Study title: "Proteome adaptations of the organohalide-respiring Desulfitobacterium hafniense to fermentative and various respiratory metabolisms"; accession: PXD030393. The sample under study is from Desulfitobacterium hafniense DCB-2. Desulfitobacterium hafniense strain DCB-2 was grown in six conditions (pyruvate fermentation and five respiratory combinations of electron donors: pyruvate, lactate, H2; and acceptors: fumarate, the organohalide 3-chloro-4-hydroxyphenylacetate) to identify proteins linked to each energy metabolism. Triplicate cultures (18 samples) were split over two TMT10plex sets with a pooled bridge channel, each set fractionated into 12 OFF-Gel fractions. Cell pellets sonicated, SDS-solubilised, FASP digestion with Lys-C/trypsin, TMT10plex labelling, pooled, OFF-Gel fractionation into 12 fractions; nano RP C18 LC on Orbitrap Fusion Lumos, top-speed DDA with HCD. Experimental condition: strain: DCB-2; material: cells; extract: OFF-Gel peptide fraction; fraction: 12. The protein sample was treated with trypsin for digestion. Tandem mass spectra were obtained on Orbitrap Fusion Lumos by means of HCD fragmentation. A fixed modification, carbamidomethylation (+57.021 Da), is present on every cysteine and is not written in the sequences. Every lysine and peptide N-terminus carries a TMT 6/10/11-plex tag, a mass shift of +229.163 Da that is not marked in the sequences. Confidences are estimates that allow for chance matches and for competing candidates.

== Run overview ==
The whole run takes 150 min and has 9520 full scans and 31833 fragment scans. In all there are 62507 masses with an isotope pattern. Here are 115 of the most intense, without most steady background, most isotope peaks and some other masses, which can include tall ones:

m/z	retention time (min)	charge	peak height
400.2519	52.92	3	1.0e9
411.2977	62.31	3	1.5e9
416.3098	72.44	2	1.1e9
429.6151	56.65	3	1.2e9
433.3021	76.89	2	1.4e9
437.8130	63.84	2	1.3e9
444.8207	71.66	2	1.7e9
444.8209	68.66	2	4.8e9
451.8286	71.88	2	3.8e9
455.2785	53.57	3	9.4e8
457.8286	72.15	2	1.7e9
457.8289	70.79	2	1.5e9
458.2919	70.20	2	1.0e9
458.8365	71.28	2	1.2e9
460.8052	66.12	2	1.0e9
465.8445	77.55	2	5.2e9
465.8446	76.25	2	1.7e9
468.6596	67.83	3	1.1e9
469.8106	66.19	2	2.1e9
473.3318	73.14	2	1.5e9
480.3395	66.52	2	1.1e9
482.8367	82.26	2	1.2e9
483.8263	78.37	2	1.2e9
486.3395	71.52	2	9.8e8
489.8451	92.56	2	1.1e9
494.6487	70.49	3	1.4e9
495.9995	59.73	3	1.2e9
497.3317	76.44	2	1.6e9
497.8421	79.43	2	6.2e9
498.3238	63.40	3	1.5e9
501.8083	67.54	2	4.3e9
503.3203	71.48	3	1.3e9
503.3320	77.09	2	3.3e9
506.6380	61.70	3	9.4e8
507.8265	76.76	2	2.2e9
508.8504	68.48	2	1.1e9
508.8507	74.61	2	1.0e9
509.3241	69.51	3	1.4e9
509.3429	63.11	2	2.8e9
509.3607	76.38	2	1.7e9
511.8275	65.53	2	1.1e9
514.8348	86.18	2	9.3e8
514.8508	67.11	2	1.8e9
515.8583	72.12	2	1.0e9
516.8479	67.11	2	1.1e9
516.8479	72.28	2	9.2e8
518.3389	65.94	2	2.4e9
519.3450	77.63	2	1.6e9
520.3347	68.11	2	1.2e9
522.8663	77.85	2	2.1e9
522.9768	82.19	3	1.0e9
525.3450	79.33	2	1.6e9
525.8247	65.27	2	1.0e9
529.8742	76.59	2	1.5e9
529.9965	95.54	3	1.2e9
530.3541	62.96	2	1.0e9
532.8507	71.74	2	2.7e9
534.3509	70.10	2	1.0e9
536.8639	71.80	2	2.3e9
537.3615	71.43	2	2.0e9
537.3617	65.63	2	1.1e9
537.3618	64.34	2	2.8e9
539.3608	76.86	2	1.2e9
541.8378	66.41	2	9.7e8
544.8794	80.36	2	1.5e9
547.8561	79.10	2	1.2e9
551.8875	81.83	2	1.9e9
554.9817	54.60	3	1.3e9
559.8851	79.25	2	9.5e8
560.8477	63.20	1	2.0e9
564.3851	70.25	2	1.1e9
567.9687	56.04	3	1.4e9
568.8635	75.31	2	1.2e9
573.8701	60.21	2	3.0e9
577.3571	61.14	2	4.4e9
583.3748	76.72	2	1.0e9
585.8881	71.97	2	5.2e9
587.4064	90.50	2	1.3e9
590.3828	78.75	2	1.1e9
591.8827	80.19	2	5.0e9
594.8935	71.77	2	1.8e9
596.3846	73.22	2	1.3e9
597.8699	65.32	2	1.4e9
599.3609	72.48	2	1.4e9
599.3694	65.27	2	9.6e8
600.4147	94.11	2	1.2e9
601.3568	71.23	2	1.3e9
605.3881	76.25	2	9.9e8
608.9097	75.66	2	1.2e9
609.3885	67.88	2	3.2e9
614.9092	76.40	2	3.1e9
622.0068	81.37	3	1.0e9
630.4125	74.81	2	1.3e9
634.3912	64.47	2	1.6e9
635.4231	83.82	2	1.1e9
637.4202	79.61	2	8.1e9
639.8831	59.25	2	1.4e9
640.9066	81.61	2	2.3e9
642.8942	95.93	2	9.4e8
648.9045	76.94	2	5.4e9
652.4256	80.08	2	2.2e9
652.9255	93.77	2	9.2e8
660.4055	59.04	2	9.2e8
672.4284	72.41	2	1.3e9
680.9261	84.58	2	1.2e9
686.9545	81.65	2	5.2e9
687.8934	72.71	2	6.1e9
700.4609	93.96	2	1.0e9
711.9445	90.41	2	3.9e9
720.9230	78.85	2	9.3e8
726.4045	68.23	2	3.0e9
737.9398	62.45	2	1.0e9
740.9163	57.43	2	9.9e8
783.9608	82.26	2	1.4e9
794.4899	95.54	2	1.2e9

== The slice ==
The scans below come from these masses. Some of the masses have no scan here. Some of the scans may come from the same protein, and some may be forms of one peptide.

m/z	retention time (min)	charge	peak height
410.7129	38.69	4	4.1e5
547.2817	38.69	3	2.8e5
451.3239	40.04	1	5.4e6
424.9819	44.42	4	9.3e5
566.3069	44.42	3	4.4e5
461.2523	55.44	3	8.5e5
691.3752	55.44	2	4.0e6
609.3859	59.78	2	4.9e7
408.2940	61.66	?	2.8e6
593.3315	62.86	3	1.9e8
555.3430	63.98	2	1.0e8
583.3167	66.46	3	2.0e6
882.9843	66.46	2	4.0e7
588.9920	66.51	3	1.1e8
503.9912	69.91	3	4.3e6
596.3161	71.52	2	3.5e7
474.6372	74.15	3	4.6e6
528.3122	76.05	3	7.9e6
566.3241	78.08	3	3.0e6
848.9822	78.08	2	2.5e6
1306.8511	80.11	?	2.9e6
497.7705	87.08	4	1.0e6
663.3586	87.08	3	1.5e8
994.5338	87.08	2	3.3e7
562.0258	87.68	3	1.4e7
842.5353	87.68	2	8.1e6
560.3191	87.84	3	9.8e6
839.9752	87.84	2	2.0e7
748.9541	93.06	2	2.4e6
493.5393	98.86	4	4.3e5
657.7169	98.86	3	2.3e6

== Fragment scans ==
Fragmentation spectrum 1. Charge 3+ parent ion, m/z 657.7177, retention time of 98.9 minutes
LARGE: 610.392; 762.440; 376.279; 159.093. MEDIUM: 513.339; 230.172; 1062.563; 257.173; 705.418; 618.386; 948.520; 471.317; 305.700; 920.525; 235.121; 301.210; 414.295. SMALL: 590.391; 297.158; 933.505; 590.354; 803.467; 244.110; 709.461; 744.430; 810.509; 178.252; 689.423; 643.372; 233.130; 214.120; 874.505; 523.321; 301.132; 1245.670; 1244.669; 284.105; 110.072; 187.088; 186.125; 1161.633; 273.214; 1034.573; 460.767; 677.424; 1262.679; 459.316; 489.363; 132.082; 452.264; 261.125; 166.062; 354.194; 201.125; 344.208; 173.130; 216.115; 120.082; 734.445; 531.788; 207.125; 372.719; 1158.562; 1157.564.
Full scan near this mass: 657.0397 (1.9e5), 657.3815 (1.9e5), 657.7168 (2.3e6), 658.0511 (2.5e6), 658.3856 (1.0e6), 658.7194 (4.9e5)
Assignments: 610.392 -> y3 | 762.440 -> b6 | 376.279 -> y1 | 159.093 -> imm W | 513.339 -> y2 | 230.172 -> tag ion | 1062.563 -> b8 | 257.173 -> y2^2 | 705.418 -> b5 | 618.386 -> b4 | 948.520 -> b7 | 471.317 -> b3 | 305.700 -> y3^2 | 920.525 -> a7 | 235.121 -> internal PH | 301.210 -> b1 | 414.295 -> b2 | 590.391 -> a4 | 244.110 -> internal GW | 709.461 -> y4 | 744.430 -> b6-H2O | 810.509 -> y5 | 214.120 -> internal NV | 301.132 -> internal WN | 1245.670 -> b10-H2O iso1 | 1244.669 -> b10-H2O | 110.072 -> imm H | 186.125 -> internal NV-CO | 1161.633 -> b9 | 273.214 -> a1 | 1034.573 -> a8 | 677.424 -> a5 | 1262.679 -> b10 | 201.125 -> internal VT | 173.130 -> internal VT-CO | 216.115 -> internal GW-CO | 120.082 -> imm F | 734.445 -> a6 | 207.125 -> internal PH-CO
Candidate peptides: {"ALGFSGWNVTVPHK": "99%"}
Source protein: Shikimate dehydrogenase (NADP(+)) (aroE, B8FQ94)

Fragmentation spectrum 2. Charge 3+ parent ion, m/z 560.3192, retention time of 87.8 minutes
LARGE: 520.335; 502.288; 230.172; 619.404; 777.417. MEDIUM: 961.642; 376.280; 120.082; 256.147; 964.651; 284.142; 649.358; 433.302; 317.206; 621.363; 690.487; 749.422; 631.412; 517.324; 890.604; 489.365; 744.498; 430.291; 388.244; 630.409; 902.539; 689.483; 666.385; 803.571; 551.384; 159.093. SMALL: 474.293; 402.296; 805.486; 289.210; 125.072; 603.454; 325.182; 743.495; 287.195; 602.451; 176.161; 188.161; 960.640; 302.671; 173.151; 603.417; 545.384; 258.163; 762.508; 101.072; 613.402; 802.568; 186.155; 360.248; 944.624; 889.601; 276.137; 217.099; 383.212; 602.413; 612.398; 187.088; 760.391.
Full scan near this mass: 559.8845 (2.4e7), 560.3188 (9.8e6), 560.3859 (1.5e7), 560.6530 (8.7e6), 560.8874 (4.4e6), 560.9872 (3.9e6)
Assignments: 520.335 -> y3 | 502.288 -> b3 | 230.172 -> tag ion | 619.404 -> y4 | 777.417 -> b5 | 376.280 -> y1 | 120.082 -> imm F | 256.147 -> internal PW-CO | 284.142 -> internal PW | 649.358 -> b4 | 433.302 -> y2 | 621.363 -> a4 | 749.422 -> a5 | 388.244 -> b2 | 902.539 -> y6 | 159.093 -> imm W | 474.293 -> a3 | 805.486 -> y5 | 287.195 -> b1 | 101.072 -> imm Q | 360.248 -> a2 | 276.137 -> internal FQ | 383.212 -> internal PWV | 760.391 -> b5-NH3
Candidate peptides: {"GTNFQPWVSGK": "99%"}
Source protein: 3-isopropylmalate dehydratase large subunit (leuC, Q24XT4)

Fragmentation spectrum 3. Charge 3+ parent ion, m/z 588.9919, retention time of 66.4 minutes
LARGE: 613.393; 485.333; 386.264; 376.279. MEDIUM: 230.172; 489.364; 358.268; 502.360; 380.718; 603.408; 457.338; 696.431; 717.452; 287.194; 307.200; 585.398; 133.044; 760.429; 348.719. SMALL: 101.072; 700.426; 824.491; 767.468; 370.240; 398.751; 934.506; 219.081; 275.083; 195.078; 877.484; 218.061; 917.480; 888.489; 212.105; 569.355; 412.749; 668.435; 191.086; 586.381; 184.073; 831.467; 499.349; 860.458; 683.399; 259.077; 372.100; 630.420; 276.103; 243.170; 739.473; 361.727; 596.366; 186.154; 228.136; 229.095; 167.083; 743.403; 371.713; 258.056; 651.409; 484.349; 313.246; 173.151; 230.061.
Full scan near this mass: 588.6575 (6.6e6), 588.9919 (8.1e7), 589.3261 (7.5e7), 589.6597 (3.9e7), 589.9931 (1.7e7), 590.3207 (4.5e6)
Assignments: 613.393 -> b4 | 485.333 -> b3 | 386.264 -> b2 | 376.279 -> y1 | 230.172 -> tag ion | 489.364 -> y2 | 358.268 -> a2 | 603.408 -> y3 | 457.338 -> a3 | 696.431 -> b5-CH4SO | 717.452 -> y4 | 287.194 -> b1 | 585.398 -> y3-H2O | 133.044 -> imm C(cam) | 760.429 -> b5 | 101.072 -> imm Q | 700.426 -> y4-NH3 | 824.491 -> b7-CH4SO | 767.468 -> b6-CH4SO | 934.506 -> y6 | 219.081 -> internal M[+15.9949]A | 275.083 -> internal CN | 877.484 -> y5 | 218.061 -> internal GC | 917.480 -> y6-NH3 | 888.489 -> b7 | 191.086 -> internal M[+15.9949]A-CO | 586.381 -> y3-NH3 | 831.467 -> b6 | 860.458 -> y5-NH3 | 276.103 -> internal QM[+15.9949] | 596.366 -> b4-NH3 | 228.136 -> internal VQ | 229.095 -> internal NN | 743.403 -> b5-NH3
Candidate peptides: {"GVVQM[+15.9949]AGCNNLK": "99%"}
Source protein: Carbon monoxide dehydrogenase (Dhaf_2798, B8FXA3)

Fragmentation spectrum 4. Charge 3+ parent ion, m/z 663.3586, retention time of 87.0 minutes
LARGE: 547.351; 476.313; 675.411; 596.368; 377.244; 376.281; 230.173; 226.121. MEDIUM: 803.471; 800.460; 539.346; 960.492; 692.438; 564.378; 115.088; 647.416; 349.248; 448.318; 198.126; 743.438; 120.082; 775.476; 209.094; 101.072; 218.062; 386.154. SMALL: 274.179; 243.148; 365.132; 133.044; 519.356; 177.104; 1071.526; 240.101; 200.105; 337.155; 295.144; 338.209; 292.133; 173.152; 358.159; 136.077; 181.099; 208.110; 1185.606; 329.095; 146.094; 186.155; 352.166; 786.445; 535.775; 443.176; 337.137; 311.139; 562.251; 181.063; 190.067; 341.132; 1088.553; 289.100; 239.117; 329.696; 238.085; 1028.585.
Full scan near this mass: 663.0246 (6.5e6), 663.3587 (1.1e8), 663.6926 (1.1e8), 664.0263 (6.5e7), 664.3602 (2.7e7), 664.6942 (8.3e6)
Assignments: 547.351 -> b3 | 476.313 -> b2 | 675.411 -> b4 | 596.368 -> y3 | 377.244 -> b1 | 376.281 -> y1 | 230.173 -> tag ion | 226.121 -> internal QP | 803.471 -> b5 | 800.460 -> y5 | 539.346 -> y2 | 960.492 -> y6 | 647.416 -> a4 | 349.248 -> a1 | 448.318 -> a2 | 198.126 -> internal QP-CO | 743.438 -> y4 | 120.082 -> imm F | 775.476 -> a5 | 101.072 -> imm Q | 218.062 -> internal CG | 386.154 -> internal PQC | 365.132 -> internal CGF | 133.044 -> imm C(cam) | 519.356 -> a3 | 1071.526 -> y7-NH3 | 200.105 -> internal AQ | 136.077 -> imm Y | 1185.606 -> y8 | 786.445 -> b5-NH3 | 443.176 -> internal PQCG | 190.067 -> internal CG-CO | 1088.553 -> y7 | 289.100 -> internal QC | 1028.585 -> b7
Candidate peptides: {"FVAQQPQCGFGYK": "99%"}
Source protein: Carbon monoxide dehydrogenase (Dhaf_2798, B8FXA3)

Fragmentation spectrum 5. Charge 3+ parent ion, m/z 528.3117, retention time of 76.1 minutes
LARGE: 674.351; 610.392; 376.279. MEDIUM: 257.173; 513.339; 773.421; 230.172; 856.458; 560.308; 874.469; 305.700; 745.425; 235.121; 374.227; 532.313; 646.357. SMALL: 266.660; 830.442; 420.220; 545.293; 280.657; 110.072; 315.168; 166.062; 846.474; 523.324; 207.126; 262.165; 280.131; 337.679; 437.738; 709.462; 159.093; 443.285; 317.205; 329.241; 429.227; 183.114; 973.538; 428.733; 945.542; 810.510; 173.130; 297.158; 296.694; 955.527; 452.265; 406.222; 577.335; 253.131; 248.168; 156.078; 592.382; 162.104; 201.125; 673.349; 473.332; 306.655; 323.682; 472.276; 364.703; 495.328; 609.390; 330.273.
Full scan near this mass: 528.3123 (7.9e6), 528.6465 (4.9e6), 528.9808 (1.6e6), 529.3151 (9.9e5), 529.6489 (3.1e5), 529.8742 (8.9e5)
Compared with scan 1, the neutral mass is about 388.22 Da lighter. Recurring here: that scan's y1, y2, y2^2, y3, y3^2, y4 and y5. Moved by the same mass: that scan's b5 to 317.205 (b1 here), b6 to 374.227 (b2 here), b7 to 560.308 (b3 here), b8 to 674.351 (b4 here), b9 to 773.421 (b5 here).
Assignments: 674.351 -> b4 | 610.392 -> y3 | 376.279 -> y1 | 257.173 -> y2^2 | 513.339 -> y2 | 773.421 -> b5 | 230.172 -> tag ion | 856.458 -> b6-H2O | 560.308 -> b3 | 874.469 -> b6 | 305.700 -> y3^2 | 745.425 -> a5 | 235.121 -> internal PH | 374.227 -> b2 | 532.313 -> a3 | 646.357 -> a4 | 110.072 -> imm H | 315.168 -> internal NVT | 846.474 -> a6 | 207.126 -> internal PH-CO | 709.462 -> y4 | 159.093 -> imm W | 317.205 -> b1 | 183.114 -> internal VT-H2O | 973.538 -> b7 | 945.542 -> a7 | 810.510 -> y5 | 173.130 -> internal VT-CO | 297.158 -> internal NVT-H2O | 955.527 -> b7-H2O | 592.382 -> y3-H2O | 201.125 -> internal VT | 495.328 -> y2-H2O
Candidate peptides: {"SGWNVTVPHK": "99%"}
Source protein: Shikimate dehydrogenase (NADP(+)) (aroE, B8FQ94)

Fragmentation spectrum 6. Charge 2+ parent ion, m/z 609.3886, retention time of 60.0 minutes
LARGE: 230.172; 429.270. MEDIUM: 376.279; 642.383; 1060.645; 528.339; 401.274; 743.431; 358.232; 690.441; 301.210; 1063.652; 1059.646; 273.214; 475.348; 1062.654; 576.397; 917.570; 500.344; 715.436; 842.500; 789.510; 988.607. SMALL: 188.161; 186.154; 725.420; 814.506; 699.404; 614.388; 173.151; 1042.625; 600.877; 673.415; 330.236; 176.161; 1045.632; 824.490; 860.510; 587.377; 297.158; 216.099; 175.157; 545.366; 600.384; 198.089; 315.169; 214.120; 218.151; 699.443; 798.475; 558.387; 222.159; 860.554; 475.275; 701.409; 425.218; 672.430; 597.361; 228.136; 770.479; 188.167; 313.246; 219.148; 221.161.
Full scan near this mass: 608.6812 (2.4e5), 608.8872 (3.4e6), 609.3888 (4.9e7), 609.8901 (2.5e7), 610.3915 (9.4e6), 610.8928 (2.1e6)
Assignments: 230.172 -> tag ion | 429.270 -> b3 | 376.279 -> y1 | 642.383 -> b5 | 528.339 -> b4 | 401.274 -> a3 | 743.431 -> b6 | 358.232 -> b2 | 690.441 -> y4 | 301.210 -> b1 | 273.214 -> a1 | 475.348 -> y2 | 576.397 -> y3 | 917.570 -> y7 | 500.344 -> a4 | 715.436 -> a6 | 842.500 -> b7 | 789.510 -> y5 | 725.420 -> b6-H2O | 814.506 -> a7 | 614.388 -> a5 | 600.877 -> prec-NH3^2 | 673.415 -> y4-NH3 | 330.236 -> a2 | 824.490 -> b7-H2O | 297.158 -> internal VNT-H2O | 216.099 -> internal NT | 600.384 -> prec-H2O^2 | 198.089 -> internal NT-H2O | 315.169 -> internal VNT | 214.120 -> internal VN | 558.387 -> y3-H2O | 860.554 -> y6 | 672.430 -> y4-H2O | 228.136 -> internal GAV
Candidate peptides: {"AGAVNTVK": "99%"}
Source protein: Shikimate dehydrogenase (NADP(+)) (aroE, B8FQ94)

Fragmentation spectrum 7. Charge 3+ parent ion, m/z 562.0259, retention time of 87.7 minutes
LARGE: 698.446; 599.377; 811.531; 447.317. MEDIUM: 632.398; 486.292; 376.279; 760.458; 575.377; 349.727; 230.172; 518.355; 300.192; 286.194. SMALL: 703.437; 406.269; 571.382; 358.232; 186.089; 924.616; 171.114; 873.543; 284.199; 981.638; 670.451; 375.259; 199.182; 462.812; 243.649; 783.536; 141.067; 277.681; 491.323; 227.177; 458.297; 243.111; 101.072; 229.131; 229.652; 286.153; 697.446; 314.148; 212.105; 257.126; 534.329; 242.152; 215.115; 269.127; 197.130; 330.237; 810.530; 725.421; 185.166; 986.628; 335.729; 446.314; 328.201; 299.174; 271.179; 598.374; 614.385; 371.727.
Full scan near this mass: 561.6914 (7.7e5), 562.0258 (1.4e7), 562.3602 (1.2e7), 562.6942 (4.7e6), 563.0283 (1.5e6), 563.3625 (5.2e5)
Assignments: 698.446 -> b4 | 599.377 -> b3 | 811.531 -> b5 | 447.317 -> y2 | 632.398 -> y5 | 486.292 -> b2 | 376.279 -> y1 | 760.458 -> y7 | 575.377 -> y4 | 230.172 -> tag ion | 518.355 -> y3 | 703.437 -> y6 | 571.382 -> a3 | 358.232 -> b1 | 186.089 -> internal GAG | 924.616 -> b6 | 171.114 -> internal LG | 873.543 -> y8 | 284.199 -> internal ILG | 981.638 -> b7 | 670.451 -> a4 | 199.182 -> internal IL-CO | 783.536 -> a5 | 227.177 -> internal IL | 458.297 -> a2 | 243.111 -> internal GAGG | 101.072 -> imm Q | 257.126 -> internal AGGA | 242.152 -> internal QI | 330.237 -> a1 | 986.628 -> y9 | 299.174 -> internal LGAG
Candidate peptides: {"QQIVILGAGGAAK": "99%"}
Source protein: Shikimate dehydrogenase (NADP(+)) (aroE, B8FQ94)

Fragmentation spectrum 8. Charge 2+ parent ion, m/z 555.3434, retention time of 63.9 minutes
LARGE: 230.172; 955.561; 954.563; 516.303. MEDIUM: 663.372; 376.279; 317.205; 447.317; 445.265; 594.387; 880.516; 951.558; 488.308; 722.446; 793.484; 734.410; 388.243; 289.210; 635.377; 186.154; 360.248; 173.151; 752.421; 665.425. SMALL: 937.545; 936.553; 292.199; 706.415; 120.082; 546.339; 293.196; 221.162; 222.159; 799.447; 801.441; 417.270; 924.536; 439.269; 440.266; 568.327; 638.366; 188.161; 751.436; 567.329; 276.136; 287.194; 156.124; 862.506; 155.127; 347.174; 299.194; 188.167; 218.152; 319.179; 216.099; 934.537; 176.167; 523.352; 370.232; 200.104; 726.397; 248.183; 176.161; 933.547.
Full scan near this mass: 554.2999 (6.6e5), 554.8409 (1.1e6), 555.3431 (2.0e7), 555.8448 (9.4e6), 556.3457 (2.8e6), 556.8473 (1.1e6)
Assignments: 230.172 -> tag ion | 516.303 -> b4 | 663.372 -> b5 | 376.279 -> y1 | 317.205 -> b1 | 447.317 -> y2 | 445.265 -> b3 | 594.387 -> y3 | 488.308 -> a4 | 722.446 -> y5 | 793.484 -> y6 | 734.410 -> b6 | 388.243 -> b2 | 289.210 -> a1 | 635.377 -> a5 | 360.248 -> a2 | 665.425 -> y4 | 706.415 -> a6 | 120.082 -> imm F | 546.339 -> prec-H2O^2 | 417.270 -> a3 | 276.136 -> internal GAF | 347.174 -> internal AGAF | 370.232 -> b2-H2O | 200.104 -> internal AGA
Candidate peptides: {"SAGAFAK": "99%"}
Source protein: Carbon monoxide dehydrogenase (Dhaf_2798, B8FXA3)

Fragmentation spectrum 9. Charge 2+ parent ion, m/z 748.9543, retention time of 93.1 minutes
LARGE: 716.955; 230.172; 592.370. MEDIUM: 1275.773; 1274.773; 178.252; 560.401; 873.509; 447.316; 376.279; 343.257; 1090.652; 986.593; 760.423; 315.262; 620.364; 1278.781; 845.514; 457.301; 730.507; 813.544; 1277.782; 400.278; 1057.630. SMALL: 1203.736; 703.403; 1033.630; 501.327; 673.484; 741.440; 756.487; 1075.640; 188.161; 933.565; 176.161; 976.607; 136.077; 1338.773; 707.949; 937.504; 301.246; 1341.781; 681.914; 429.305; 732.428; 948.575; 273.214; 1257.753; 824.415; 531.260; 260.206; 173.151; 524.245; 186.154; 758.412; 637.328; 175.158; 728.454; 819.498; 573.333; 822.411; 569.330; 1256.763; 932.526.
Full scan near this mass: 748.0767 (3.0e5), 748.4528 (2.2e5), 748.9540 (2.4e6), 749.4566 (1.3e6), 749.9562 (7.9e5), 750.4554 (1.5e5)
Assignments: 716.955 -> prec-CH4SO^2 | 230.172 -> tag ion | 592.370 -> a4 | 560.401 -> y3 | 873.509 -> b7-CH4SO | 447.316 -> y2 | 376.279 -> y1 | 343.257 -> b1 | 1090.652 -> y9-CH4SO | 986.593 -> b8-CH4SO | 760.423 -> b6-CH4SO | 315.262 -> a1 | 620.364 -> b4 | 457.301 -> b3 | 730.507 -> y5 | 813.544 -> y6-CH4SO | 400.278 -> b2 | 1057.630 -> b9-CH4SO | 703.403 -> b5-CH4SO | 1033.630 -> y8-CH4SO | 673.484 -> y4 | 976.607 -> y7-CH4SO | 136.077 -> imm Y | 937.504 -> b7 | 429.305 -> a3 | 824.415 -> b6
Candidate peptides: {"LGGYM[+15.9949]GILAK": "99%"}
Source protein: 3-isopropylmalate dehydratase large subunit (leuC, Q24XT4)

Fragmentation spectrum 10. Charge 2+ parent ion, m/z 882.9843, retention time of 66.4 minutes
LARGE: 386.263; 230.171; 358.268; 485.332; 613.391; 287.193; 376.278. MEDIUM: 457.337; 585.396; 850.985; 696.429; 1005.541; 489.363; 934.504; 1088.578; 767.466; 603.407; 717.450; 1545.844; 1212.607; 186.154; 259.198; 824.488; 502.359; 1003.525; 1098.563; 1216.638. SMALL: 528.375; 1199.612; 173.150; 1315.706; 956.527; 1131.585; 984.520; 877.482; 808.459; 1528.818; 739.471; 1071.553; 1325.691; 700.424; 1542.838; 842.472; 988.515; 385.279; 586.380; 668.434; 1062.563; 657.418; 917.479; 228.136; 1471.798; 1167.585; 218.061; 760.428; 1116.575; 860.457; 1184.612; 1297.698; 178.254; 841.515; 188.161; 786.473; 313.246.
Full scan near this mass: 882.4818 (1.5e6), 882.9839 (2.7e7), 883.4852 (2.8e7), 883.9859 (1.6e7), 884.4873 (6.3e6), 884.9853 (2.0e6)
The same neutral mass as scan 3, in a different charge state and at about the same time. The peaks in common include that scan's b4, b5, y1, y2, y3, y4, y5 and y6.
Assignments: 386.263 -> b2 | 230.171 -> tag ion | 358.268 -> a2 | 485.332 -> b3 | 613.391 -> b4 | 287.193 -> b1 | 376.278 -> y1 | 457.337 -> a3 | 585.396 -> y3-H2O | 850.985 -> prec-CH4SO^2 | 696.429 -> b5-CH4SO | 1005.541 -> y7 | 489.363 -> y2 | 934.504 -> y6 | 1088.578 -> y8-CH4SO | 767.466 -> b6-CH4SO | 603.407 -> y3 | 717.450 -> y4 | 1212.607 -> b10-CH4SO | 259.198 -> a1 | 824.488 -> b7-CH4SO | 1098.563 -> b9-CH4SO | 1216.638 -> y9-CH4SO | 1315.706 -> y10-CH4SO | 984.520 -> b8-CH4SO | 877.482 -> y5 | 1325.691 -> b11-CH4SO | 700.424 -> y4-NH3 | 988.515 -> y7-NH3 | 586.380 -> y3-NH3 | 917.479 -> y6-NH3 | 228.136 -> internal VQ | 218.061 -> internal GC | 760.428 -> b5 | 860.457 -> y5-NH3
Candidate peptides: {"GVVQM[+15.9949]AGCNNLK": "99%"}
Source protein: Carbon monoxide dehydrogenase (Dhaf_2798, B8FXA3)

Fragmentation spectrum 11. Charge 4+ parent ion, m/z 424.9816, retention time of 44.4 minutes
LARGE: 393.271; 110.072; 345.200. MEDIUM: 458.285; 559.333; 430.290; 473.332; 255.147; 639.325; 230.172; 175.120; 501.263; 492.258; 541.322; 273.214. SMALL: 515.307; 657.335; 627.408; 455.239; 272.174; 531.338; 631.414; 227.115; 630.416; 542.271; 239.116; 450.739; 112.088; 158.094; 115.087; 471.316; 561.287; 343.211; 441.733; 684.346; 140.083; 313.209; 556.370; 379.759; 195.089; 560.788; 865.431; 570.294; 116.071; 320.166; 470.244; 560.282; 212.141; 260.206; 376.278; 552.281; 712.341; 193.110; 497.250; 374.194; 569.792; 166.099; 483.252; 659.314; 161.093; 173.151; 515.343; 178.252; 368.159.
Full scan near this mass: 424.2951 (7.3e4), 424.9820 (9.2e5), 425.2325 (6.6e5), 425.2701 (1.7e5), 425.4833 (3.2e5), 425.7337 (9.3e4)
Assignments: 110.072 -> imm H | 345.200 -> b1 | 458.285 -> b2 | 559.333 -> b3 | 430.290 -> a2 | 255.147 -> y2-NH3 | 639.325 -> y6-H2O | 230.172 -> tag ion | 175.120 -> y1 | 501.263 -> y9^2 | 492.258 -> y9-H2O^2 | 541.322 -> b3-H2O | 657.335 -> y6 | 272.174 -> y2 | 531.338 -> a3 | 239.116 -> internal TH | 450.739 -> y8^2 | 112.088 -> imm R-NH3 | 158.094 -> y1-NH3 | 343.211 -> y3 | 441.733 -> y8-H2O^2 | 560.788 -> y10-H2O^2 | 570.294 -> y10^2 iso1 | 320.166 -> y6-H2O^2 | 569.792 -> y10^2
Candidate peptides: {"DLTHTSRP[+15.9949]SNAPR": "40%"}
Source protein: Carbon monoxide dehydrogenase (Dhaf_2798, B8FXA3), if the peptide is right

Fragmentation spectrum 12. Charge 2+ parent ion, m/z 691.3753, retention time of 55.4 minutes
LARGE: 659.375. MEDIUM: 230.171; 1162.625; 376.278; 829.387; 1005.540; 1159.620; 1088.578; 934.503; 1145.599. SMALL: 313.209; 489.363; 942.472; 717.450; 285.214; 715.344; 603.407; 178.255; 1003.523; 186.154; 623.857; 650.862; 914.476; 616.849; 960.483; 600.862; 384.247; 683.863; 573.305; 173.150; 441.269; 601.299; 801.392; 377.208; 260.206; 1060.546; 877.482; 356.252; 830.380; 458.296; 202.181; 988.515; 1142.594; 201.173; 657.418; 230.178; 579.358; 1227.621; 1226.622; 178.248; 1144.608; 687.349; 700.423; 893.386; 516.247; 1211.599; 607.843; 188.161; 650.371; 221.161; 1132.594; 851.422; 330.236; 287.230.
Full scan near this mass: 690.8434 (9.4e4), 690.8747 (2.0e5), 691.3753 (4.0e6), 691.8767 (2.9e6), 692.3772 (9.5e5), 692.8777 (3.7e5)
Relative to scan 3, this peptide measures about 383.22 Da lighter. The peaks in common include that scan's y1, y2, y3, y4, y5 and y6. Shifted by that mass: that scan's b5 to 377.208 (b1 here).
Assignments: 659.375 -> prec-CH4SO^2 | 230.171 -> tag ion | 376.278 -> y1 | 829.387 -> b6-CH4SO | 1005.540 -> y7 | 934.503 -> y6 | 489.363 -> y2 | 942.472 -> b7-CH4SO | 717.450 -> y4 | 715.344 -> b5-CH4SO | 603.407 -> y3 | 384.247 -> b2-CH4SO | 441.269 -> b3-CH4SO | 601.299 -> b4-CH4SO | 377.208 -> b1 | 877.482 -> y5 | 988.515 -> y7-NH3 | 700.423 -> y4-NH3 | 893.386 -> b6
Candidate peptides: {"M[+15.9949]AGCNNLK": "99%"}
Source protein: Carbon monoxide dehydrogenase (Dhaf_2798, B8FXA3)

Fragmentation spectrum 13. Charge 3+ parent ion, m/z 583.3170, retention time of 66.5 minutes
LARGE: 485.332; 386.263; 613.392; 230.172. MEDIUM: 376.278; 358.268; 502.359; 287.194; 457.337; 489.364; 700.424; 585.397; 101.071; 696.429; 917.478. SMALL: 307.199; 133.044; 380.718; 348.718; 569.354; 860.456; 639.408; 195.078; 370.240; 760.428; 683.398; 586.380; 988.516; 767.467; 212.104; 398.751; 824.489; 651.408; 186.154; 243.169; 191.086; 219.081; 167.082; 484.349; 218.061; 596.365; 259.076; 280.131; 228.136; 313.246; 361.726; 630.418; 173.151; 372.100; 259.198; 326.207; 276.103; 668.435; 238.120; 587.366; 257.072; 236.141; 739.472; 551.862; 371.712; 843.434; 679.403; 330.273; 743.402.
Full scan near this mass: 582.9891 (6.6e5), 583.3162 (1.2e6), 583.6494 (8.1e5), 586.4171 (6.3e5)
Against scan 3, the neutral mass is about 17.02 Da lighter. Recurring here: that scan's b1, b2, b3, b4, b5, y1 and y2. Moved by the same mass: that scan's y3 to 586.380, y4 to 700.424, y5 to 860.456, y6 to 917.478.
Assignments: 485.332 -> b3 | 386.263 -> b2 | 613.392 -> b4 | 230.172 -> tag ion | 376.278 -> y1 | 358.268 -> a2 | 287.194 -> b1 | 457.337 -> a3 | 489.364 -> y2 | 700.424 -> y4 | 585.397 -> a4 | 101.071 -> imm Q | 696.429 -> b5-CH4SO | 917.478 -> y6 | 133.044 -> imm C(cam) | 569.354 -> y3-NH3 | 860.456 -> y5 | 760.428 -> b5 | 683.398 -> y4-NH3 | 586.380 -> y3 | 988.516 -> y7 | 767.467 -> b6-CH4SO | 824.489 -> b7-CH4SO | 191.086 -> internal M[+15.9949]A-CO | 219.081 -> internal M[+15.9949]A | 218.061 -> internal GC | 596.365 -> b4-NH3 | 228.136 -> internal VQ | 372.100 -> internal CNN[-17.0265] | 259.198 -> a1 | 276.103 -> internal QM[+15.9949] | 843.434 -> y5-NH3 | 743.402 -> b5-NH3
Candidate peptides: {"GVVQM[+15.9949]AGCNN[-17.0265]LK": "70%"}
Source protein: Carbon monoxide dehydrogenase (Dhaf_2798, B8FXA3), if the peptide is right

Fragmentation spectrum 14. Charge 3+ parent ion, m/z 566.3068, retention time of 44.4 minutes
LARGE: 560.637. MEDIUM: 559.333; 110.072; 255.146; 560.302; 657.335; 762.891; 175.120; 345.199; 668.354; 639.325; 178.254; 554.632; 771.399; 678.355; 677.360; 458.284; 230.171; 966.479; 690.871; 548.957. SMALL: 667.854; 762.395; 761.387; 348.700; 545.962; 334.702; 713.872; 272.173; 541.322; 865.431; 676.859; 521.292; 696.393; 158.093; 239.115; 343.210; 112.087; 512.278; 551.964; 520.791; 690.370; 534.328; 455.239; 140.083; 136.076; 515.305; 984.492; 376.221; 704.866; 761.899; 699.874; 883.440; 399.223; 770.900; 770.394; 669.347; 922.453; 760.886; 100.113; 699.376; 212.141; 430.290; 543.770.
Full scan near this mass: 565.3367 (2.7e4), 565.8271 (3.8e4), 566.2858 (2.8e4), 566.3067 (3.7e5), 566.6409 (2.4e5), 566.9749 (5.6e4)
Assignments: 559.333 -> b3 | 110.072 -> imm H | 255.146 -> y2-NH3 | 560.302 -> prec-H2O^3 | 657.335 -> y6 | 175.120 -> y1 | 345.199 -> b1 | 639.325 -> y6-H2O | 677.360 -> y12^2 iso1 | 458.284 -> b2 | 230.171 -> tag ion | 667.854 -> y12-H2O^2 | 762.395 -> b12^2 iso1 | 348.700 -> b4^2 | 272.173 -> y2 | 541.322 -> b3-H2O | 676.859 -> y12^2 | 521.292 -> b7^2 iso1 | 696.393 -> b4 | 158.093 -> y1-NH3 | 239.115 -> internal TH | 343.210 -> y3 | 112.087 -> imm R-NH3 | 512.278 -> b7-NH3^2 | 520.791 -> b7^2 | 984.492 -> y9-NH3 | 761.899 -> b12^2 | 883.440 -> y8-NH3 | 399.223 -> b5^2 | 430.290 -> a2
Candidate peptides: {"DLTHTSRP[+15.9949]SNAPR": "70%"}
Source protein: Carbon monoxide dehydrogenase (Dhaf_2798, B8FXA3), if the peptide is right

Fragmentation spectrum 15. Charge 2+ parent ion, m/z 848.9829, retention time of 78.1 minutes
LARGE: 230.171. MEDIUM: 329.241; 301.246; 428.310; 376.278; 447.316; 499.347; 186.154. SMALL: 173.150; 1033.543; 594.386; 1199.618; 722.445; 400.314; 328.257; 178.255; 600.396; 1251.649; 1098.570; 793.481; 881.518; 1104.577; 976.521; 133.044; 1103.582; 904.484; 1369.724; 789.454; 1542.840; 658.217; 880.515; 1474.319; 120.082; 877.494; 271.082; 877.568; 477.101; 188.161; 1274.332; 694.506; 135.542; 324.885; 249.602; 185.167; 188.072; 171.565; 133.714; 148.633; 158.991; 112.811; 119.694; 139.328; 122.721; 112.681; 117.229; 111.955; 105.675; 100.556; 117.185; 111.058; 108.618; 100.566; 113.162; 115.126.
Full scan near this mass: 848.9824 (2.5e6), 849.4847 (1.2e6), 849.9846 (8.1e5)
Relative to scan 8, this peptide measures about 587.28 Da heavier. The peaks in common include that scan's y1, y2, y3, y5 and y6. Shifted by that mass: that scan's b1 to 904.484 (b7 here), b4 to 1103.582 (b10 here).
Assignments: 230.171 -> tag ion | 329.241 -> b1 | 301.246 -> a1 | 428.310 -> b2 | 376.278 -> y1 | 447.316 -> y2 | 499.347 -> b3 | 594.386 -> y3 | 722.445 -> y5 | 400.314 -> a2 | 600.396 -> b4 | 1251.649 -> y11-H2O | 793.481 -> y6 | 1104.577 -> b10 iso1 | 133.044 -> imm C(cam) | 1103.582 -> b10 | 904.484 -> b7 | 880.515 -> y7 | 120.082 -> imm F
Candidate peptides: {"VVATGCSAGAFAK": "99%"}
Source protein: Carbon monoxide dehydrogenase (Dhaf_2798, B8FXA3)

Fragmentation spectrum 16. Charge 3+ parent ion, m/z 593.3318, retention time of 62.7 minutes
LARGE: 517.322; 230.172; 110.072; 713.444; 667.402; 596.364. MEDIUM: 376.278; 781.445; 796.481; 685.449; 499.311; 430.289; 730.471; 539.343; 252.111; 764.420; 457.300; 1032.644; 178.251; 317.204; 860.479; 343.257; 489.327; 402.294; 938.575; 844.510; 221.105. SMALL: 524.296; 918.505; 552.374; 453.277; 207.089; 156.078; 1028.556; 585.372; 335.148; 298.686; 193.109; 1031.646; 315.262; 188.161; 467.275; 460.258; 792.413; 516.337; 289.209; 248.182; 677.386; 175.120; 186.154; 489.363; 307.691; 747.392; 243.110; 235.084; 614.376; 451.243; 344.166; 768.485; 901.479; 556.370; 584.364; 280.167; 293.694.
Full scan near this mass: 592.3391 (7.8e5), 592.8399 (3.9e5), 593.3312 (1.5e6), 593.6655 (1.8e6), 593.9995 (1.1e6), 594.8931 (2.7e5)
Assignments: 517.322 -> b3 | 230.172 -> tag ion | 110.072 -> imm H | 713.444 -> b5 | 667.402 -> y4 | 596.364 -> y3 | 376.278 -> y1 | 781.445 -> y5 | 796.481 -> b6-CH4SO | 685.449 -> a5 | 499.311 -> b3-H2O | 430.289 -> b2 | 539.343 -> y2 | 252.111 -> internal HN | 764.420 -> y5-NH3 | 317.204 -> b1 | 860.479 -> b6 | 489.327 -> a3 | 402.294 -> a2 | 918.505 -> y6 | 298.686 -> y3^2 | 289.209 -> a1 | 243.110 -> internal NAG | 614.376 -> b4 | 451.243 -> y6-NH3^2 | 344.166 -> internal PVM[+15.9949] | 901.479 -> y6-NH3
Candidate peptides: {"SLSPVM[+15.9949]HNAGYK": "99%"}
Source protein: Shikimate dehydrogenase (NADP(+)) (aroE, B8FQ94)

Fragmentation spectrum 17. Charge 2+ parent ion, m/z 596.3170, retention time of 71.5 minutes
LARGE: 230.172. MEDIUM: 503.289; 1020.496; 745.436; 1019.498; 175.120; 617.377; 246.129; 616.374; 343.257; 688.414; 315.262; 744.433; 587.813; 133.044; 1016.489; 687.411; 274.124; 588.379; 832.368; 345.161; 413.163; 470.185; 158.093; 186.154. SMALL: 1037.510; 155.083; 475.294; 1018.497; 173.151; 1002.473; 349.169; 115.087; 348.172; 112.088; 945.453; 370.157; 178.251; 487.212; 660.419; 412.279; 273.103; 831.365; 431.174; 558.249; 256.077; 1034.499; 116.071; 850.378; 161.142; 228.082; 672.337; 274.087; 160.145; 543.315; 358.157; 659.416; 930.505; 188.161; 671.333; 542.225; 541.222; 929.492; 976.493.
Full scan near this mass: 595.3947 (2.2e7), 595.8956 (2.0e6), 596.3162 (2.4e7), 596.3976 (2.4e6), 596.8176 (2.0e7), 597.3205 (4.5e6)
Assignments: 230.172 -> tag ion | 503.289 -> b2 | 175.120 -> y1 | 616.374 -> b3 | 343.257 -> b1 | 315.262 -> a1 | 744.433 -> b5 | 133.044 -> imm C(cam) | 687.411 -> b4 | 588.379 -> a3 | 345.161 -> internal CLA | 158.093 -> y1-NH3 | 475.294 -> a2 | 112.088 -> imm R-NH3 | 487.212 -> y4-H2O | 431.174 -> y3-NH3 | 659.416 -> a4
Candidate peptides: {"ICLAGP[+15.9949]CR": "90%"}
Source protein: Carbon monoxide dehydrogenase (Dhaf_2798, B8FXA3)

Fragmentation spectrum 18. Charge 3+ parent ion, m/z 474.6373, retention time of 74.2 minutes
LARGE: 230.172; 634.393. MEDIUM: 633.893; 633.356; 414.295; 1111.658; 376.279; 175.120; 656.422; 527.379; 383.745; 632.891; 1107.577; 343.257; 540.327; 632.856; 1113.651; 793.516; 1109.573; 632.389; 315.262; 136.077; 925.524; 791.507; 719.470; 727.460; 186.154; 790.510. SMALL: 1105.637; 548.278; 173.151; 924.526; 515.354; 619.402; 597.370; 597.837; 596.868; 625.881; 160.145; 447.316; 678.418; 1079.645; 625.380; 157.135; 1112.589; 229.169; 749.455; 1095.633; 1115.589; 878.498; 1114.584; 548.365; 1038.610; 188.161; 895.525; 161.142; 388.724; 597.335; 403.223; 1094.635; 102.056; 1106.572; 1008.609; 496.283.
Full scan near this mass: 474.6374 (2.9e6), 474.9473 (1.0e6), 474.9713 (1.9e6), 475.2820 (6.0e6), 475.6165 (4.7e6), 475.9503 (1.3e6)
Assignments: 230.172 -> tag ion | 414.295 -> b2 | 175.120 -> y1 | 656.422 -> b4 | 527.379 -> b3 | 383.745 -> y4^2 | 343.257 -> b1 | 540.327 -> y7^2 | 315.262 -> a1 | 136.077 -> imm Y | 727.460 -> b5 | 515.354 -> y2-NH3 | 678.418 -> y3-NH3 | 1079.645 -> y7 | 749.455 -> y4-NH3 | 878.498 -> y5-NH3 | 895.525 -> y5 | 102.056 -> imm E | 1008.609 -> y6
Candidate peptides: {"IAIEAYKR": "99%"}
Source protein: Carbon monoxide dehydrogenase (Dhaf_2798, B8FXA3)

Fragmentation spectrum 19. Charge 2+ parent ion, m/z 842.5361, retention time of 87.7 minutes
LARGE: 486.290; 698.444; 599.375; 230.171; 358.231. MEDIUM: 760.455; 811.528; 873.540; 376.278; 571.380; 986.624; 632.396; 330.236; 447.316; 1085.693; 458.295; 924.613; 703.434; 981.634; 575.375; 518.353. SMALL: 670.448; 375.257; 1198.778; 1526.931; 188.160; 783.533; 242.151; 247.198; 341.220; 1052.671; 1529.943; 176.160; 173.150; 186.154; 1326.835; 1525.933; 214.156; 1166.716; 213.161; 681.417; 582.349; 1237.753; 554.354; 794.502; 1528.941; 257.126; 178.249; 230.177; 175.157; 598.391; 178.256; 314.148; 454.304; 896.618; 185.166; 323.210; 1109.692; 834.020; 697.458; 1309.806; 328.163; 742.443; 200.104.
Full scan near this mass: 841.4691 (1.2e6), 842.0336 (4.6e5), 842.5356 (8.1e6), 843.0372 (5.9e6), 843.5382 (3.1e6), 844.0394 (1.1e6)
Same neutral mass as scan 7, in a different charge state and at about the same time. Recurring here: that scan's y2, y3, y4, y5, y6, y7, y8 and y9.
Assignments: 486.290 -> b2 | 698.444 -> b4 | 599.375 -> b3 | 230.171 -> tag ion | 358.231 -> b1 | 760.455 -> y7 | 811.528 -> b5 | 873.540 -> y8 | 376.278 -> y1 | 571.380 -> a3 | 986.624 -> y9 | 632.396 -> y5 | 330.236 -> a1 | 447.316 -> y2 | 1085.693 -> y10 | 458.295 -> a2 | 924.613 -> b6 | 703.434 -> y6 | 981.634 -> b7 | 575.375 -> y4 | 518.353 -> y3 | 670.448 -> a4 | 1198.778 -> y11 | 783.533 -> a5 | 242.151 -> internal QI | 341.220 -> internal QIV | 1052.671 -> b8 | 1326.835 -> y12 | 214.156 -> internal QI-CO | 1166.716 -> b10 | 213.161 -> internal IV | 681.417 -> b4-NH3 | 582.349 -> b3-NH3 | 1237.753 -> b11 | 794.502 -> b5-NH3 | 257.126 -> internal AGGA | 454.304 -> internal QIVI | 896.618 -> a6 | 185.166 -> internal IV-CO | 1109.692 -> b9 | 834.020 -> prec-NH3^2 | 1309.806 -> y12-NH3 | 200.104 -> internal GAA
Candidate peptides: {"QQIVILGAGGAAK": "99%"}
Source protein: Shikimate dehydrogenase (NADP(+)) (aroE, B8FQ94)

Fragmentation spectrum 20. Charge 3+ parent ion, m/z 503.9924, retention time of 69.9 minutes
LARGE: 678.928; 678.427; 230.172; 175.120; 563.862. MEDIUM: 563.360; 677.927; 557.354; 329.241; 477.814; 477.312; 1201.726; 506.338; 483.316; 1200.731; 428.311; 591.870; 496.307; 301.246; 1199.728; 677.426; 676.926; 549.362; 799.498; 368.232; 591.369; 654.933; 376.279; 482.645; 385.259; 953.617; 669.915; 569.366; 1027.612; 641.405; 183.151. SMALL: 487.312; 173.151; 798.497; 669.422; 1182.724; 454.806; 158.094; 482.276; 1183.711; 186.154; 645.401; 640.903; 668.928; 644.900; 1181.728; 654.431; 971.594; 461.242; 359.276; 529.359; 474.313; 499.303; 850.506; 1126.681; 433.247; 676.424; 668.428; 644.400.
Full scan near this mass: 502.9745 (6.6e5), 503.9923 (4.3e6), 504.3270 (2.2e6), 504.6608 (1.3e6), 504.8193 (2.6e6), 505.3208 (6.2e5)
Assignments: 230.172 -> tag ion | 175.120 -> y1 | 563.862 -> b6^2 iso1 | 563.360 -> b6^2 | 557.354 -> b3 | 329.241 -> b1 | 477.814 -> y6^2 iso1 | 477.312 -> y6^2 | 506.338 -> b5^2 | 428.311 -> b2 | 301.246 -> a1 | 368.232 -> y3-NH3 | 591.369 -> y8^2 | 385.259 -> y3 | 953.617 -> y6 | 569.366 -> internal PKN | 1182.724 -> y8 iso1 | 158.094 -> y1-NH3 | 482.276 -> y4-NH3 | 668.928 -> b8^2 iso1 | 1181.728 -> y8 | 529.359 -> a3 | 499.303 -> y4 | 668.428 -> b8^2
Candidate peptides: {"VVEPKNPLR": "99%"}
Source protein: Carbon monoxide dehydrogenase (Dhaf_2798, B8FXA3)

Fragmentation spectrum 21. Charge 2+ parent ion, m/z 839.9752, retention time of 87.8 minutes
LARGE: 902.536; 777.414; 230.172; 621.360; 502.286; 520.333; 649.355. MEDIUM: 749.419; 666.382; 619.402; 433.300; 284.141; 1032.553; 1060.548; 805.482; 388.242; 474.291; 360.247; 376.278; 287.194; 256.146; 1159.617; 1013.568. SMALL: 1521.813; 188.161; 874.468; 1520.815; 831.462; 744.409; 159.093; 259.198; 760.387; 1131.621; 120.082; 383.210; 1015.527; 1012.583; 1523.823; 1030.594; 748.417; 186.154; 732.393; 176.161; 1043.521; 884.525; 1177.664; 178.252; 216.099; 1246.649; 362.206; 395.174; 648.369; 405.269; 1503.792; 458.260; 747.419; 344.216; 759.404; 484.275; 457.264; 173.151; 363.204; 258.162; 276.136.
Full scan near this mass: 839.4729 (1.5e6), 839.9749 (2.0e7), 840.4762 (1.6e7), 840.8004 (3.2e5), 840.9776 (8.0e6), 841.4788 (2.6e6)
The same neutral mass as scan 2, at another charge and at about the same time. The peaks in common include that scan's b4, b5, y1, y2, y3, y4, y5 and y6.
Assignments: 902.536 -> y6 | 777.414 -> b5 | 230.172 -> tag ion | 621.360 -> a4 | 502.286 -> b3 | 520.333 -> y3 | 649.355 -> b4 | 749.419 -> a5 | 619.402 -> y4 | 433.300 -> y2 | 284.141 -> internal PW | 1032.553 -> a7 | 1060.548 -> b7 | 805.482 -> y5 | 388.242 -> b2 | 474.291 -> a3 | 360.247 -> a2 | 376.278 -> y1 | 287.194 -> b1 | 256.146 -> internal PW-CO | 1159.617 -> b8 | 1013.568 -> y7-NH3 | 874.468 -> b6 | 831.462 -> prec-NH3^2 | 159.093 -> imm W | 259.198 -> a1 | 760.387 -> b5-NH3 | 1131.621 -> a8 | 120.082 -> imm F | 383.210 -> internal PWV | 1012.583 -> y7-H2O | 1030.594 -> y7 | 1043.521 -> b7-NH3 | 884.525 -> y6-H2O | 1177.664 -> y8 | 216.099 -> internal TN | 1246.649 -> b9 | 759.404 -> b5-H2O | 484.275 -> b3-H2O | 276.136 -> internal FQ
Candidate peptides: {"GTNFQPWVSGK": "99%"}
Source protein: 3-isopropylmalate dehydratase large subunit (leuC, Q24XT4)

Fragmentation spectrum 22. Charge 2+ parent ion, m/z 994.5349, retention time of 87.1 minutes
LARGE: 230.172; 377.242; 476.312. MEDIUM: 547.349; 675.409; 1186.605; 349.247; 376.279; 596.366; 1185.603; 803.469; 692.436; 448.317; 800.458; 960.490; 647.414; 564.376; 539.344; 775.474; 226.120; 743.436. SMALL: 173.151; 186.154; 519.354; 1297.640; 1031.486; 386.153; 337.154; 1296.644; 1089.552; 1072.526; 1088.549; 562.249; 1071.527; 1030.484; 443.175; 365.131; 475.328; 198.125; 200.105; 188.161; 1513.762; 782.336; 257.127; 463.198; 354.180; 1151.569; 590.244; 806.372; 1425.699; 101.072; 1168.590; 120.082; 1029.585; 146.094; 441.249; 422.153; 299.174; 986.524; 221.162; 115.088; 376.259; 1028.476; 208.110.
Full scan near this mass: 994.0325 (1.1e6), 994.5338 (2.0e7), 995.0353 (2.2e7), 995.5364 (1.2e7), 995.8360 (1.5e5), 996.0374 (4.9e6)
The same neutral mass as scan 4, in a different charge state and at about the same time. Recurring here: that scan's y1, y2, y3, y4, y5, y6, y7 and y8.
Assignments: 230.172 -> tag ion | 377.242 -> b1 | 476.312 -> b2 | 547.349 -> b3 | 675.409 -> b4 | 349.247 -> a1 | 376.279 -> y1 | 596.366 -> y3 | 1185.603 -> y8 | 803.469 -> b5 | 448.317 -> a2 | 800.458 -> y5 | 960.490 -> y6 | 647.414 -> a4 | 539.344 -> y2 | 775.474 -> a5 | 226.120 -> internal QP | 743.436 -> y4 | 519.354 -> a3 | 1297.640 -> y9-NH3 iso1 | 386.153 -> internal PQC | 1296.644 -> y9-NH3 | 1089.552 -> y7 iso1 | 1072.526 -> y7-NH3 iso1 | 1088.549 -> y7 | 1071.527 -> y7-NH3 | 443.175 -> internal PQCG | 365.131 -> internal CGF | 198.125 -> internal QP-CO | 200.105 -> internal AQ | 257.127 -> internal QQ | 354.180 -> internal QQP | 590.244 -> internal PQCGF | 101.072 -> imm Q | 120.082 -> imm F | 422.153 -> internal CGFG | 299.174 -> internal VAQ
Candidate peptides: {"FVAQQPQCGFGYK": "99%"}
Source protein: Carbon monoxide dehydrogenase (Dhaf_2798, B8FXA3)

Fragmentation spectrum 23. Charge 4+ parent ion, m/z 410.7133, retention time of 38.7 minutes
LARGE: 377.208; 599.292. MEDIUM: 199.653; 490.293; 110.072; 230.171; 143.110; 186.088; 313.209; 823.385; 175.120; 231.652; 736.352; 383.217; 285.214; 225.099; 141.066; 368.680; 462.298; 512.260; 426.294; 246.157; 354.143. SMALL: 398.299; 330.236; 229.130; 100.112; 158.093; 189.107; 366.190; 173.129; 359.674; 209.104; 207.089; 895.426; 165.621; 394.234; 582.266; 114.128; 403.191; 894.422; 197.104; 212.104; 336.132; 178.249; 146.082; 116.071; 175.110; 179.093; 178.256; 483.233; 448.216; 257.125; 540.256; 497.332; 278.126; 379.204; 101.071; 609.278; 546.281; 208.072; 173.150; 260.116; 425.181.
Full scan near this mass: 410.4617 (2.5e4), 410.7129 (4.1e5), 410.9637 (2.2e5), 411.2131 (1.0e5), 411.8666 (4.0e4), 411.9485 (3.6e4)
Assignments: 377.208 -> b1 | 599.292 -> y5 | 490.293 -> b2 | 110.072 -> imm H | 230.171 -> tag ion | 186.088 -> internal AGG | 823.385 -> y7 | 175.120 -> y1 | 736.352 -> y6 | 383.217 -> y3 | 225.099 -> internal SH | 368.680 -> y6^2 | 462.298 -> a2 | 512.260 -> y4 | 426.294 -> b2-CH4SO | 246.157 -> y2 | 354.143 -> internal HSE | 229.130 -> y2-NH3 | 158.093 -> y1-NH3 | 366.190 -> y3-NH3 | 359.674 -> y6-H2O^2 | 209.104 -> internal HA | 207.089 -> internal SH-H2O | 895.426 -> y8 iso1 | 582.266 -> y5-NH3 | 403.191 -> y7-H2O^2 | 894.422 -> y8 | 197.104 -> internal SH-CO | 336.132 -> internal HSE-H2O | 483.233 -> y9^2 | 257.125 -> internal AGGA | 540.256 -> y11^2 | 497.332 -> b3-CH4SO | 425.181 -> internal SEHA
Candidate peptides: {"M[+15.9949]IAGGAASHSEHAR": "99%"}
Source protein: Carbon monoxide dehydrogenase (Dhaf_2798, B8FXA3)

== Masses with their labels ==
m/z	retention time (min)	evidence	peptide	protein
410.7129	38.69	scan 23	M[+15.9949]IAGGAASHSEHAR	Carbon monoxide dehydrogenase (B8FXA3)
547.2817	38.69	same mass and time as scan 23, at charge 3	M[+15.9949]IAGGAASHSEHAR	Carbon monoxide dehydrogenase (B8FXA3)
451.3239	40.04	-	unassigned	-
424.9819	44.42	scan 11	DLTHTSRP[+15.9949]SNAPR (only a guess)	Carbon monoxide dehydrogenase (B8FXA3), if the peptide is right
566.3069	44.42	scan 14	DLTHTSRP[+15.9949]SNAPR (uncertain)	Carbon monoxide dehydrogenase (B8FXA3), if the peptide is right
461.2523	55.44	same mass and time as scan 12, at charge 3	M[+15.9949]AGCNNLK	Carbon monoxide dehydrogenase (B8FXA3)
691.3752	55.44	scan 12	M[+15.9949]AGCNNLK	Carbon monoxide dehydrogenase (B8FXA3)
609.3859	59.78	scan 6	AGAVNTVK	aroE
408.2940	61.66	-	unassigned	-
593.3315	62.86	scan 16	SLSPVM[+15.9949]HNAGYK	aroE
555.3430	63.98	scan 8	SAGAFAK	Carbon monoxide dehydrogenase (B8FXA3)
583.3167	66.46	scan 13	GVVQM[+15.9949]AGCNN[-17.0265]LK (uncertain)	Carbon monoxide dehydrogenase (B8FXA3), if the peptide is right
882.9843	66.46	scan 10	GVVQM[+15.9949]AGCNNLK	Carbon monoxide dehydrogenase (B8FXA3)
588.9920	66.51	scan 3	GVVQM[+15.9949]AGCNNLK	Carbon monoxide dehydrogenase (B8FXA3)
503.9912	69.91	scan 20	VVEPKNPLR	Carbon monoxide dehydrogenase (B8FXA3)
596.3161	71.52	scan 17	ICLAGP[+15.9949]CR	Carbon monoxide dehydrogenase (B8FXA3)
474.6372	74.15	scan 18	IAIEAYKR	Carbon monoxide dehydrogenase (B8FXA3)
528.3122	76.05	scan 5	SGWNVTVPHK	aroE
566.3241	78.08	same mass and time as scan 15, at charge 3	VVATGCSAGAFAK	Carbon monoxide dehydrogenase (B8FXA3)
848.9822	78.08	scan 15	VVATGCSAGAFAK	Carbon monoxide dehydrogenase (B8FXA3)
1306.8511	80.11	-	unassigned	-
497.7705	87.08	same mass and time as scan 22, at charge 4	FVAQQPQCGFGYK	Carbon monoxide dehydrogenase (B8FXA3)
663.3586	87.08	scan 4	FVAQQPQCGFGYK	Carbon monoxide dehydrogenase (B8FXA3)
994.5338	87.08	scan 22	FVAQQPQCGFGYK	Carbon monoxide dehydrogenase (B8FXA3)
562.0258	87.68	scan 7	QQIVILGAGGAAK	aroE
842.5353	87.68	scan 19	QQIVILGAGGAAK	aroE
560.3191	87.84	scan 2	GTNFQPWVSGK	leuC
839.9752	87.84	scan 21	GTNFQPWVSGK	leuC
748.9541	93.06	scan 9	LGGYM[+15.9949]GILAK	leuC
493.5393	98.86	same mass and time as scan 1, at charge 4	ALGFSGWNVTVPHK	aroE
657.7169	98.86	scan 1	ALGFSGWNVTVPHK	aroE

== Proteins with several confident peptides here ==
- Scans 1, 5, 6, 7, 16 and 19: 5 peptides of Shikimate dehydrogenase (NADP(+)) (aroE, B8FQ94). These scans cover residues 37-48, 75-88, 105-112 and 142-154 of its 295 residues.
- Scans 2, 9 and 21: 2 peptides of 3-isopropylmalate dehydratase large subunit (leuC, Q24XT4). These scans cover residues 167-177 and 365-374 of its 421 residues.
- Scans 3, 4, 8, 10, 12, 15, 17, 18, 20, 22 and 23: 9 peptides of Carbon monoxide dehydrogenase (Dhaf_2798, B8FXA3). These scans cover residues 19-27, 52-64, 70-77, 105-118, 402-409, 460-471 and 492-504 of its 672 residues. Scans 11, 13 and 14 may belong here too.